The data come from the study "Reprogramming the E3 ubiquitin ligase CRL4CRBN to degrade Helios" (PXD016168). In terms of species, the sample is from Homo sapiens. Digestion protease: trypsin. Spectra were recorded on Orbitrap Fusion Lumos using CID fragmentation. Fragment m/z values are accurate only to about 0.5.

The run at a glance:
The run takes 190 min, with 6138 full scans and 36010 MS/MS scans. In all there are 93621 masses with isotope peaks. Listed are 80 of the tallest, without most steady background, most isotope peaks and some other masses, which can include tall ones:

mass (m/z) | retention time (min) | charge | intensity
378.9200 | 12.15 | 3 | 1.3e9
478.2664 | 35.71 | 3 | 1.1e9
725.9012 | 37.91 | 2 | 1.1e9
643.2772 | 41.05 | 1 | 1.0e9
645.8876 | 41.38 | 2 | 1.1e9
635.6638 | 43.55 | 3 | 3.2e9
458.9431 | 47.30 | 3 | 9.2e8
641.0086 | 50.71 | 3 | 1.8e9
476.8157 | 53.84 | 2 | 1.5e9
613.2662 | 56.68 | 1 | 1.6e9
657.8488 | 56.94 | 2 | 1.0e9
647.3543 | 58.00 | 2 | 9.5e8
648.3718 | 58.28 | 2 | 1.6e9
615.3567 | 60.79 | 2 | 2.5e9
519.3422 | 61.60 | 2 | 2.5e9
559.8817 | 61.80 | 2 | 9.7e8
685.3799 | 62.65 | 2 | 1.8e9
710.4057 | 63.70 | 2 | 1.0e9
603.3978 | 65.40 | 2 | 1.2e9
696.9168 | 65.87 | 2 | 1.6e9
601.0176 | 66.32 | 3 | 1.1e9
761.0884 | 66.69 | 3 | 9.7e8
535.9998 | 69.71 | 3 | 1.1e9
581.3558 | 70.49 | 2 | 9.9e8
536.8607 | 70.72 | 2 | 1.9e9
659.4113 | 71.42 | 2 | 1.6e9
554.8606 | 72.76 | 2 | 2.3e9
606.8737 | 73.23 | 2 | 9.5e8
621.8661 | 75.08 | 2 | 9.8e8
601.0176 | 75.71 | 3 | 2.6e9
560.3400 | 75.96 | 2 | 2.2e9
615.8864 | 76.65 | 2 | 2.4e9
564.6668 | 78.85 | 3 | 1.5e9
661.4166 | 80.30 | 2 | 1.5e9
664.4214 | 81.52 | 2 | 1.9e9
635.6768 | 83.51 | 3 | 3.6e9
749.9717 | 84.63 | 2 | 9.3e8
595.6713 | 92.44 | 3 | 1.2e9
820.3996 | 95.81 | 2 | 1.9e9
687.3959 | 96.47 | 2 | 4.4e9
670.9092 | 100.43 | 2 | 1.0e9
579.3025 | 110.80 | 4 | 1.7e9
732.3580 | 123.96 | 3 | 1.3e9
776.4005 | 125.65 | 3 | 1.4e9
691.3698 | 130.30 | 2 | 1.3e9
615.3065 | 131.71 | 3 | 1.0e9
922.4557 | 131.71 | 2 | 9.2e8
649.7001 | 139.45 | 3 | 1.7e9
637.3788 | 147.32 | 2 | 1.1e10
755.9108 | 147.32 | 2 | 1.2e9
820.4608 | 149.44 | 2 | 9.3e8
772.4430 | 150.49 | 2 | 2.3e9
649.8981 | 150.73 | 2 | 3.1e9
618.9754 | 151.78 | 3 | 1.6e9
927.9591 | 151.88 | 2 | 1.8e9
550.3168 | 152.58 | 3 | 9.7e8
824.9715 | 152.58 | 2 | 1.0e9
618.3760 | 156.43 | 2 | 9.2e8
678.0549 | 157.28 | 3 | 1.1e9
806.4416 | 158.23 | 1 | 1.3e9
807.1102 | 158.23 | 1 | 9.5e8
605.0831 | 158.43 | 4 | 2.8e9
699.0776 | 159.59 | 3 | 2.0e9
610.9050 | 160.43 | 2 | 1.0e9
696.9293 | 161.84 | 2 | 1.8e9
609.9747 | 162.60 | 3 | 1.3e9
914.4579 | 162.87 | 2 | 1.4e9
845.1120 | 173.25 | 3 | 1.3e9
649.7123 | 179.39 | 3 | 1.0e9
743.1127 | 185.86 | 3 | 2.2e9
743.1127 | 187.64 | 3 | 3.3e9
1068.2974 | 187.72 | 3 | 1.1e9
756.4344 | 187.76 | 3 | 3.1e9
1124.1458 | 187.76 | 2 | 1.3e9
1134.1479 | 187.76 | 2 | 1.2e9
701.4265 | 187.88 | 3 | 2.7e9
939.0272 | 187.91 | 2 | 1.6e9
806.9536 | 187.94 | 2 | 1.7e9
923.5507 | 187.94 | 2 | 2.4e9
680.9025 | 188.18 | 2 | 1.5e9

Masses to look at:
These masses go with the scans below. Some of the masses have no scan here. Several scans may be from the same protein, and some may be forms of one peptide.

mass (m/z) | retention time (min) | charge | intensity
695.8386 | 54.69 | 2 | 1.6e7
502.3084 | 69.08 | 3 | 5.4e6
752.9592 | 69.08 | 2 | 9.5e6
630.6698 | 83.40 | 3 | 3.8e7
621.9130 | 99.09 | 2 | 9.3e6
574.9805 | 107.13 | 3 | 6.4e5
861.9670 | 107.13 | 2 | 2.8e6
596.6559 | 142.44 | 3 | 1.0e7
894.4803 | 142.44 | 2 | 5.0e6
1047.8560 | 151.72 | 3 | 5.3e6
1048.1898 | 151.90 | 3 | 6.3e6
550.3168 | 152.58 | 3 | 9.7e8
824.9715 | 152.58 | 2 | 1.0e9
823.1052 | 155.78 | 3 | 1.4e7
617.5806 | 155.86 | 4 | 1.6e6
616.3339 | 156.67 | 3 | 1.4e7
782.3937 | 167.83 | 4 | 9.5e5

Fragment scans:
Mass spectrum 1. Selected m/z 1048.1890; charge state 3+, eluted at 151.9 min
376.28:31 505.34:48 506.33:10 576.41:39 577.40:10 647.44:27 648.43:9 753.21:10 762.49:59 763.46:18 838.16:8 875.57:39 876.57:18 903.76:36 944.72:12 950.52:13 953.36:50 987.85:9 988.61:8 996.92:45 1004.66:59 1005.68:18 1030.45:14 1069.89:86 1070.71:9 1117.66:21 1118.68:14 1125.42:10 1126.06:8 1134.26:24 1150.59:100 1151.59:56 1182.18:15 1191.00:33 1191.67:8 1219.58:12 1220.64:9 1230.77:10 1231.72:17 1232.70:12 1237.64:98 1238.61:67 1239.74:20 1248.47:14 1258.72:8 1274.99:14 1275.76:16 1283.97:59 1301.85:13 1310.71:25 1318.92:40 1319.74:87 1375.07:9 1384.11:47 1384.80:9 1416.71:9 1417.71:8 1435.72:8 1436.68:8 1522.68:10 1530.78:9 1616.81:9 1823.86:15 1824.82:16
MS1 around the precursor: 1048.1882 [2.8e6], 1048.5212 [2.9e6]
Marked peaks: 1150.59 -> b_8 | 1237.64 -> b_9 | 1069.89 -> b_18++ | 1238.61 -> b_9 iso1 | 1283.97 -> b_22++ | 1004.66 -> y_7 | 762.49 -> y_5 | 1151.59 -> b_8 iso1 | 953.36 -> y_16++ | 505.34 -> y_2 | 1384.11 -> b_24++ | 996.92 -> y_17++ | 1318.92 -> y_10 or b_23++ | 576.41 -> y_3 | 875.57 -> y_6 | 1191.00 -> b_20++ | 376.28 -> y_1 | 647.44 -> y_4 | 1134.26 -> b_19++ | 1117.66 -> y_8 | 876.57 -> y_6 iso1 | 1005.68 -> y_7 iso1 | 763.46 -> y_5 iso1 | 1231.72 -> y_9 | 1275.76 -> y_22++ | 1824.82 -> b_15 iso1 | 1823.86 -> b_15 | 1248.47 -> b_21++ | 1118.68 -> y_8 iso1 | 950.52 -> b_6 | 1219.58 -> b_9-H2O | 1232.70 -> y_9 iso1 | 577.40 -> y_3 iso1 | 506.33 -> y_2 iso1 | 1522.68 -> b_12 | 648.43 -> y_4 iso1 | 1220.64 -> b_9-H2O iso1 | 1435.72 -> b_11 | 1436.68 -> b_11 iso1
Call: (tmt)-M(ox)TNNEDSLSPTSSTLSNLELDAAEK(tmt) via the M+1 peak
Conf.: 80%
Lower-ranked matches: (tmt)-M(ox)TNNEDSLSPTSSTLSN(deam)LELDAAEK(tmt) (confidence 10%)

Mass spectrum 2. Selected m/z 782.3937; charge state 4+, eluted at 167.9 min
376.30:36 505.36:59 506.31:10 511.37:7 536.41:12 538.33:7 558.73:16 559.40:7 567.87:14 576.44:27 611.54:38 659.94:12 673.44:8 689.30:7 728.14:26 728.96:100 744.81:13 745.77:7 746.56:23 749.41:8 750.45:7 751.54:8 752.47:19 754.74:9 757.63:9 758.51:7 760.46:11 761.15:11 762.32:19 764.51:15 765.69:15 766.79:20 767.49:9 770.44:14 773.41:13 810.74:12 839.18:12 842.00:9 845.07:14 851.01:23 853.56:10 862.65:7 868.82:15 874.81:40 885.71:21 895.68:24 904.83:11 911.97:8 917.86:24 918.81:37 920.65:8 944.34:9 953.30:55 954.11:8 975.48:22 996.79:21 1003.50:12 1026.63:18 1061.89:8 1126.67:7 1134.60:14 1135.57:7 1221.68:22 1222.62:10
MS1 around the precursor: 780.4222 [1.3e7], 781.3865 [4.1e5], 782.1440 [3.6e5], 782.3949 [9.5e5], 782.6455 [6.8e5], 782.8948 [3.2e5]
Marked peaks: 505.36 -> y_2 | 953.30 -> y_16++ | 611.54 -> b_9++ | 376.30 -> y_1 | 576.44 -> y_3 | 895.68 -> b_15-H2O++ | 1221.68 -> b_9 | 1134.60 -> b_8 | 1003.50 -> b_7-H2O | 839.18 -> b_14-H2O++ | 904.83 -> b_15++ or y_15++ | 1222.62 -> b_9 iso1 | 506.31 -> y_2 iso1 | 767.49 -> y_12++ | 1135.57 -> b_8 iso1 | 511.37 -> b_7++ | 1126.67 -> b_19++
Call: (tmt)-MTNNEDSLSPTSSTLSN(deam)LELDAAEK(tmt)
Conf.: 40%
Lower-ranked matches: (tmt)-MTNNEDSLSPTSSTLSNLELDAAEK(tmt) via the M+1 peak (confidence 35%); (tmt)-MTN(deam)NEDSLSPTSSTLSNLELDAAEK(tmt) (confidence 5%); (tmt)-MTNN(deam)EDSLSPTSSTLSNLELDAAEK(tmt) (confidence 5%)

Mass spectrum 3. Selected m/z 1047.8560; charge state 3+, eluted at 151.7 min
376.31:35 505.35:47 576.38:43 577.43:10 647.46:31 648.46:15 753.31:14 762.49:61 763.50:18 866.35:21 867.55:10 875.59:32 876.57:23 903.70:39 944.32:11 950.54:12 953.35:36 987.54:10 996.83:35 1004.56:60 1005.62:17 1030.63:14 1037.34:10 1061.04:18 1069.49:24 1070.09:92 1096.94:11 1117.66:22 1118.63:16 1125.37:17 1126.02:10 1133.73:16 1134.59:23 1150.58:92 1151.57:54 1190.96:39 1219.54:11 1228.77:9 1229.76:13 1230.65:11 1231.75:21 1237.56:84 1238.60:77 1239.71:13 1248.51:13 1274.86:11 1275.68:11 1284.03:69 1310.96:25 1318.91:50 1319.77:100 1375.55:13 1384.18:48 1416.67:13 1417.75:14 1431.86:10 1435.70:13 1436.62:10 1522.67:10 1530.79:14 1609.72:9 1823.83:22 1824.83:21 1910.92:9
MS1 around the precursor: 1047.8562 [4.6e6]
Marked peaks: 1150.58 -> b_8 | 1237.56 -> b_9 | 1238.60 -> b_9 iso1 | 1284.03 -> b_22++ | 762.49 -> y_5 | 1004.56 -> y_7 | 1151.57 -> b_8 iso1 | 1318.91 -> y_10 or b_23++ | 505.35 -> y_2 | 576.38 -> y_3 | 903.70 -> b_15-H2O++ | 1190.96 -> b_20++ | 953.35 -> y_16++ | 376.31 -> y_1 | 996.83 -> y_17++ | 875.59 -> y_6 | 647.46 -> y_4 | 1069.49 -> b_18++ | 876.57 -> y_6 iso1 | 1117.66 -> y_8 | 1823.83 -> b_15 | 1824.83 -> b_15 iso1 | 1231.75 -> y_9 | 763.50 -> y_5 iso1 | 1005.62 -> y_7 iso1 | 1118.63 -> y_8 iso1 | 648.46 -> y_4 iso1 | 1417.75 -> b_11-H2O | 1435.70 -> b_11 | 1248.51 -> b_21++ | 950.54 -> b_6 | 1275.68 -> y_22++ | 1274.86 -> b_22-H2O++ | 1219.54 -> b_9-H2O | 1096.94 -> y_19++ | 1522.67 -> b_12 | 577.43 -> y_3 iso1 | 1431.86 -> y_11 | 1436.62 -> b_11 iso1 | 987.54 -> y_7-NH3 or y_17-H2O++ | 1037.34 -> b_7 | 1609.72 -> b_13 | 1910.92 -> b_16
Call: (tmt)-M(ox)TNNEDSLSPTSSTLSNLELDAAEK(tmt)
Conf.: 99%
Lower-ranked matches: none in contention

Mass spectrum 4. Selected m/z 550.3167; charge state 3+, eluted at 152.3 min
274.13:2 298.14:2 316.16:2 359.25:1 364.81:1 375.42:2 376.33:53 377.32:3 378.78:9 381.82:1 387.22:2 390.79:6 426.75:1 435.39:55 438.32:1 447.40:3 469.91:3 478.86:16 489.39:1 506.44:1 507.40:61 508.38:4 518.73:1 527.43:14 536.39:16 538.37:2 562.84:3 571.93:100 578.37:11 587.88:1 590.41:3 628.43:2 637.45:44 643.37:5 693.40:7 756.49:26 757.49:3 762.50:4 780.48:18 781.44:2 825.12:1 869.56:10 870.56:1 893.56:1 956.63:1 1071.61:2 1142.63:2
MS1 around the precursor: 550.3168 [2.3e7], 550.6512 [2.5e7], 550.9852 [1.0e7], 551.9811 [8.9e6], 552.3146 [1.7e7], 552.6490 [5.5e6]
Marked peaks: 571.93 -> b_9++ | 507.40 -> y_2 | 435.39 -> b_6++ | 376.33 -> y_1 | 637.45 -> b_10++ | 756.49 -> b_5 | 780.48 -> y_5 | 536.39 -> b_8++ | 478.86 -> b_7++ | 527.43 -> b_8-H2O++ | 578.37 -> y_3 | 869.56 -> b_6 | 378.78 -> b_5++ | 693.40 -> y_4 | 390.79 -> y_5++ | 643.37 -> b_4 | 508.38 -> y_2 iso1 | 762.50 -> y_5-H2O | 447.40 -> y_6++ | 562.84 -> b_9-H2O++ | 469.91 -> b_7-H2O++ | 757.49 -> b_5 iso1 | 377.32 -> y_1 iso1 | 1142.63 -> b_9 | 628.43 -> b_10-H2O++ | 781.44 -> y_5 iso1 | 1071.61 -> b_8 | 870.56 -> b_6 iso1 | 893.56 -> y_6 | 956.63 -> b_7
Call: (tmt)-EIGNIISDAMK(tmt)
Conf.: 99%
Lower-ranked matches: none in contention

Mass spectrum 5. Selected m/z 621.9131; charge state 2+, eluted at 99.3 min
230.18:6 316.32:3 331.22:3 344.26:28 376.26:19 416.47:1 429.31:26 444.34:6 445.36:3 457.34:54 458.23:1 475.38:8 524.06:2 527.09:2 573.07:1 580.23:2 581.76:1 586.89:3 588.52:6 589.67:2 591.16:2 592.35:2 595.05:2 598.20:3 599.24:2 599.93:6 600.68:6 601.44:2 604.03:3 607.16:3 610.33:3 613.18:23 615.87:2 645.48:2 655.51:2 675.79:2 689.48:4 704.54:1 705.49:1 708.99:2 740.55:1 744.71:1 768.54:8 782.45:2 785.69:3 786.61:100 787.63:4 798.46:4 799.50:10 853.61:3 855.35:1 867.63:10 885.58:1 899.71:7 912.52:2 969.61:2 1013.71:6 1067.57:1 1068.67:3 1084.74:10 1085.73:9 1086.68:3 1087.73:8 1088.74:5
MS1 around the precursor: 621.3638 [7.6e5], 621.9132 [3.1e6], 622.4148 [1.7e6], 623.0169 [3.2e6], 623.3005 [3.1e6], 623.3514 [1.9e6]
Marked peaks: 786.61 -> y_5 | 457.34 -> b_2 | 344.26 -> b_1 | 429.31 -> a_2 | 613.18 -> p-H2O++ | 376.26 -> y_1 | 867.63 -> b_6 | 475.38 -> y_2 | 899.71 -> y_6 | 588.52 -> y_3 | 787.63 -> y_5 iso1 | 689.48 -> y_4 | 316.32 -> a_1 | 589.67 -> y_3 iso1 | 655.51 -> b_4 | 458.23 -> b_2 iso1
Call: (tmt)-NIPTLVK(tmt)
Conf.: 99%
Lower-ranked matches: none in contention

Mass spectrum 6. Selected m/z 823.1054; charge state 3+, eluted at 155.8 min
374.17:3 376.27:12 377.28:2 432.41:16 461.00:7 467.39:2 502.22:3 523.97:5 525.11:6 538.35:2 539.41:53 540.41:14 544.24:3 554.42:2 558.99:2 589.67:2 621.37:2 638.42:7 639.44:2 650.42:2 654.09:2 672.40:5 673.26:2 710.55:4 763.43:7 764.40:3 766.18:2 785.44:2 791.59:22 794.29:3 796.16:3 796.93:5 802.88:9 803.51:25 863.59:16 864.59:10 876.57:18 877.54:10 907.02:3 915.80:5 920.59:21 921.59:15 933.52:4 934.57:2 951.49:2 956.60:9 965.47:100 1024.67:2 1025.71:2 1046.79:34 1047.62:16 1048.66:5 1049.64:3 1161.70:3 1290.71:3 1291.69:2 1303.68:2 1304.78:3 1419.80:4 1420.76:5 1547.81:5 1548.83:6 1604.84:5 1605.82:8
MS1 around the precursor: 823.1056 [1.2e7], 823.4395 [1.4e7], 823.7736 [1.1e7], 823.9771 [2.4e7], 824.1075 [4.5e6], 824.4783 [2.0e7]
Marked peaks: 965.47 -> b_15++ | 539.41 -> y_2 | 1046.79 -> b_16++ | 920.59 -> y_6 | 876.57 -> b_5 | 432.41 -> y_5++ | 863.59 -> y_5 | 921.59 -> y_6 iso1 | 540.41 -> y_2 iso1 | 376.27 -> y_1 | 877.54 -> b_5 iso1 | 864.59 -> y_5 iso1 | 802.88 -> b_12++ | 763.43 -> b_4 | 638.42 -> y_3 | 461.00 -> y_6++ | 1547.81 -> b_11 | 1604.84 -> b_12 | 933.52 -> b_6 | 1419.80 -> b_10 | 710.55 -> b_10++ | 1161.70 -> b_8 | 1290.71 -> b_9 | 764.40 -> b_4 iso1 | 650.42 -> b_3 | 654.09 -> y_9++ | 639.44 -> y_3 iso1 | 1291.69 -> b_9 iso1 | 377.28 -> y_1 iso1 | 934.57 -> b_6 iso1
Call: (tmt)-C(cam)M(ox)ILIGIDEEQGPQVYK(tmt)
Conf.: 99%
Lower-ranked matches: none in contention

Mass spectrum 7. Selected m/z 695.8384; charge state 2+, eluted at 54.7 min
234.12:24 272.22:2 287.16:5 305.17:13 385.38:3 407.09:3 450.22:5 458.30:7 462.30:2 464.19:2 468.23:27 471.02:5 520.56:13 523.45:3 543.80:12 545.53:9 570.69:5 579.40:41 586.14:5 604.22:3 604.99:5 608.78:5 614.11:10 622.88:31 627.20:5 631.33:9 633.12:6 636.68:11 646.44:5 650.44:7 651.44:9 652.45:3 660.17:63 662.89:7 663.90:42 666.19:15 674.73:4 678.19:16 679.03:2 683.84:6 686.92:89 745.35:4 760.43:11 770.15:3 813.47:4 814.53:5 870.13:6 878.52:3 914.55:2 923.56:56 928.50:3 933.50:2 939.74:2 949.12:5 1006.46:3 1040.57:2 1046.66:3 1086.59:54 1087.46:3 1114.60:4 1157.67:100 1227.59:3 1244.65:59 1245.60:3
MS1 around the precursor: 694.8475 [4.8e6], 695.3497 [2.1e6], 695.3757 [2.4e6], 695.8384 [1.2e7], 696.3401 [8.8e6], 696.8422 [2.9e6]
Marked peaks: 1157.67 -> b_8 | 686.92 -> p-H2O++ | 1244.65 -> b_9 | 923.56 -> b_6 | 1086.59 -> b_7 | 468.23 -> y_4 | 234.12 -> y_2 | 305.17 -> y_3 | 760.43 -> b_5 | 631.33 -> y_5 | 545.53 -> b_3 | 458.30 -> b_2 | 287.16 -> y_3-H2O | 450.22 -> y_4-H2O | 646.44 -> b_4 | 745.35 -> y_6 | 1227.59 -> b_9-NH3 | 1087.46 -> b_7 iso1 | 1245.60 -> b_9 iso1 | 1046.66 -> y_9 | 933.50 -> y_8
Call: (tmt)-DISTNYYASQ
Conf.: 99%
Lower-ranked matches: none in contention

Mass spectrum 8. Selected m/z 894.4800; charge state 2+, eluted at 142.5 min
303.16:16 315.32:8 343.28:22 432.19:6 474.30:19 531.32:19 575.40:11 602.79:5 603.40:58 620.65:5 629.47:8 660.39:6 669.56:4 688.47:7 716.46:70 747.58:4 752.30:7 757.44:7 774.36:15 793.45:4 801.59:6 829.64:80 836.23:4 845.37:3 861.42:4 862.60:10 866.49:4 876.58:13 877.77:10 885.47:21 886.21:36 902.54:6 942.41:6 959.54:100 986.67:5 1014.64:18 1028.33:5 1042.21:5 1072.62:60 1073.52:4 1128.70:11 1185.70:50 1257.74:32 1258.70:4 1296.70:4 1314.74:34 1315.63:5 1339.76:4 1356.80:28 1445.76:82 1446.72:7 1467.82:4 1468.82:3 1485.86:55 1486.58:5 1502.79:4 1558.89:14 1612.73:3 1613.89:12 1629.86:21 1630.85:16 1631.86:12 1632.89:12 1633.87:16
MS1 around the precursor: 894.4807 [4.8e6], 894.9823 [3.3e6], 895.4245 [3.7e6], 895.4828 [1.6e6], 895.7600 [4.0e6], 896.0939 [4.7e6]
Marked peaks: 959.54 -> y_8 | 1445.76 -> y_12 | 829.64 -> b_5 | 716.46 -> b_4 | 1072.62 -> y_9 | 603.40 -> b_3 | 1485.86 -> b_11 | 1185.70 -> y_10 | 1314.74 -> y_11 | 1257.74 -> b_9 | 1356.80 -> b_10 | 343.28 -> b_1 | 531.32 -> y_4 | 474.30 -> b_2 | 1014.64 -> b_7 | 303.16 -> y_2 | 774.36 -> y_6 | 1613.89 -> b_12 | 1128.70 -> b_8 | 575.40 -> a_3 | 315.32 -> a_1 | 757.44 -> y_6-NH3 | 688.47 -> a_4 | 1446.72 -> y_12 iso1 | 801.59 -> a_5 | 902.54 -> y_7 | 432.19 -> y_3 | 660.39 -> y_5 | 942.41 -> y_8-NH3 | 986.67 -> a_7 | 1315.63 -> y_11 iso1 | 1339.76 -> b_10-NH3 | 1296.70 -> y_11-H2O | 1073.52 -> y_9 iso1 | 1258.70 -> b_9 iso1 | 1467.82 -> b_11-H2O
Call: (tmt)-IMELLGQNEVEQR
Conf.: 99%
Lower-ranked matches: none in contention

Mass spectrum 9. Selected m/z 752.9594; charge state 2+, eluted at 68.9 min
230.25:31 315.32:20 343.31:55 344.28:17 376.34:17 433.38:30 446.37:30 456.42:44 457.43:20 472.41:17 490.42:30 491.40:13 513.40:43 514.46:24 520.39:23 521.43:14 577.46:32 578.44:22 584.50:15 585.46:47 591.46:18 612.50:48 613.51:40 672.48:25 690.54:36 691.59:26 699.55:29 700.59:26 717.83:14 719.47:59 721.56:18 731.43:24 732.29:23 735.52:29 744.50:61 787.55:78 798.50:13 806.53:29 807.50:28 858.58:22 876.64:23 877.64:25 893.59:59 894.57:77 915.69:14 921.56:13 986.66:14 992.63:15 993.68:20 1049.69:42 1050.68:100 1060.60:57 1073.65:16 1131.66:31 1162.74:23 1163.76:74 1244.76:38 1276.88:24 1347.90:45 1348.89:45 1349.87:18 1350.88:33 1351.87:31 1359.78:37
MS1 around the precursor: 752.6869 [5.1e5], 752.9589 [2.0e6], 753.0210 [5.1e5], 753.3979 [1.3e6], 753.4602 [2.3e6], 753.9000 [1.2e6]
Marked peaks: 893.59 -> y_8 | 343.31 -> b_1 | 612.50 -> b_4 | 456.42 -> b_2 | 513.40 -> b_3 | 1049.69 -> y_10 | 433.38 -> y_2 | 699.55 -> b_5 | 806.53 -> y_7 | 1162.74 -> y_11 | 520.39 -> y_3 | 315.32 -> a_1 | 591.46 -> y_4 | 376.34 -> y_1 | 584.50 -> a_4 | 992.63 -> y_9
Call: (tmt)-LIGVSGGTASGK(tmt)
Conf.: 99%
Lower-ranked matches: none in contention

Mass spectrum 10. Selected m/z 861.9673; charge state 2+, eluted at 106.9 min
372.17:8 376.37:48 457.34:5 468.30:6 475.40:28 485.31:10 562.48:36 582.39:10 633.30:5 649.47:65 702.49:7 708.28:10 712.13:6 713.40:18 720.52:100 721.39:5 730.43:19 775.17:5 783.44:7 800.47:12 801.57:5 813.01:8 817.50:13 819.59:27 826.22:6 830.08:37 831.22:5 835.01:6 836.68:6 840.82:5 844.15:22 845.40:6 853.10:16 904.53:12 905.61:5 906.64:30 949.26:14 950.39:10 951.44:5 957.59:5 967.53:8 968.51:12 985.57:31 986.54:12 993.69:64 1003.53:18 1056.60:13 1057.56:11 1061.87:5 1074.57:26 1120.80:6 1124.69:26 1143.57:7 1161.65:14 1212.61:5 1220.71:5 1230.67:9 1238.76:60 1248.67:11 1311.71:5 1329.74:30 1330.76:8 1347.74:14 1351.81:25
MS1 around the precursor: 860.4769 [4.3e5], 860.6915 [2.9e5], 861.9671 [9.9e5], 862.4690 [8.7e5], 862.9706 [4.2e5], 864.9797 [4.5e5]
Marked peaks: 720.52 -> y_5 | 649.47 -> y_4 | 993.69 -> y_8 | 1238.76 -> y_10 | 376.37 -> y_1 | 562.48 -> y_3 | 985.57 -> b_10-H2O | 1329.74 -> b_14-H2O | 906.64 -> y_7 | 475.40 -> y_2 | 819.59 -> y_6 | 1074.57 -> b_11 | 1124.69 -> y_9 | 1351.81 -> y_11 | 730.43 -> b_7 | 713.40 -> b_7-NH3 | 1003.53 -> b_10 | 853.10 -> p-H2O++ | 1347.74 -> b_14 | 1161.65 -> b_12 | 1056.60 -> b_11-H2O | 817.50 -> b_8 | 904.53 -> b_9 | 800.47 -> b_8-NH3 | 1248.67 -> b_13 | 582.39 -> b_6-NH3 | 485.31 -> b_5 | 1230.67 -> b_13-H2O | 372.17 -> b_4 | 1143.57 -> b_12-H2O | 468.30 -> b_5-NH3 | 905.61 -> b_9 iso1 | 721.39 -> y_5 iso1
Call: SGNIINMSSVASSVK(tmt)
Conf.: 99%
Lower-ranked matches: none in contention

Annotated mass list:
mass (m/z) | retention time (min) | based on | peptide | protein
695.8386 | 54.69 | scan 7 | (tmt)-DISTNYYASQ | HSP90B1
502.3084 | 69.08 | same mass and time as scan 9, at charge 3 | (tmt)-LIGVSGGTASGK(tmt) | UCK1 (or a close relative)
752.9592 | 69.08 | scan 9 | (tmt)-LIGVSGGTASGK(tmt) | UCK1 (or a close relative)
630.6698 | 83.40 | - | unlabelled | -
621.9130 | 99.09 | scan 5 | (tmt)-NIPTLVK(tmt) | HERC1
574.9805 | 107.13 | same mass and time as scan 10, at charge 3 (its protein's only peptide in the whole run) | SGNIINMSSVASSVK(tmt) | BDH2 (rests on one peptide)
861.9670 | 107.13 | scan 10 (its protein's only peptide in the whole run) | SGNIINMSSVASSVK(tmt) | BDH2 (rests on one peptide)
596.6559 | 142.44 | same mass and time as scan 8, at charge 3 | (tmt)-IMELLGQNEVEQR | UCK1
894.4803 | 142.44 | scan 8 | (tmt)-IMELLGQNEVEQR | UCK1
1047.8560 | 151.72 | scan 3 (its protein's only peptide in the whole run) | (tmt)-M(ox)TNNEDSLSPTSSTLSNLELDAAEK(tmt) | MRTFB (rests on one peptide)
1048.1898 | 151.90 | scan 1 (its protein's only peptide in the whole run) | (tmt)-M(ox)TNNEDSLSPTSSTLSNLELDAAEK(tmt) via the M+1 peak (uncertain) | MRTFB (rests on one peptide)
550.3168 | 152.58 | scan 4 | (tmt)-EIGNIISDAMK(tmt) | HSPD1
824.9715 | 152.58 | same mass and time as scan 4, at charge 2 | (tmt)-EIGNIISDAMK(tmt) | HSPD1
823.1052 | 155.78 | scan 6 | (tmt)-C(cam)M(ox)ILIGIDEEQGPQVYK(tmt) | PSMA6
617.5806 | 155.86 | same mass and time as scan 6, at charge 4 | (tmt)-C(cam)M(ox)ILIGIDEEQGPQVYK(tmt) | PSMA6
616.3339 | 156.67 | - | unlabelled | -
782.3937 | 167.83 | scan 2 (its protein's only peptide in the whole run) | (tmt)-MTNNEDSLSPTSSTLSN(deam)LELDAAEK(tmt) (uncertain) | MRTFB (rests on one peptide)

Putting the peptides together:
- Scans 8 and 9: 2 peptides of Uridine-cytidine kinase 1 (UCK1, Q9HA47). These scans cover residues 25-36 and 43-55 of its 277 residues. 1 of the peptides could also come from a close relative.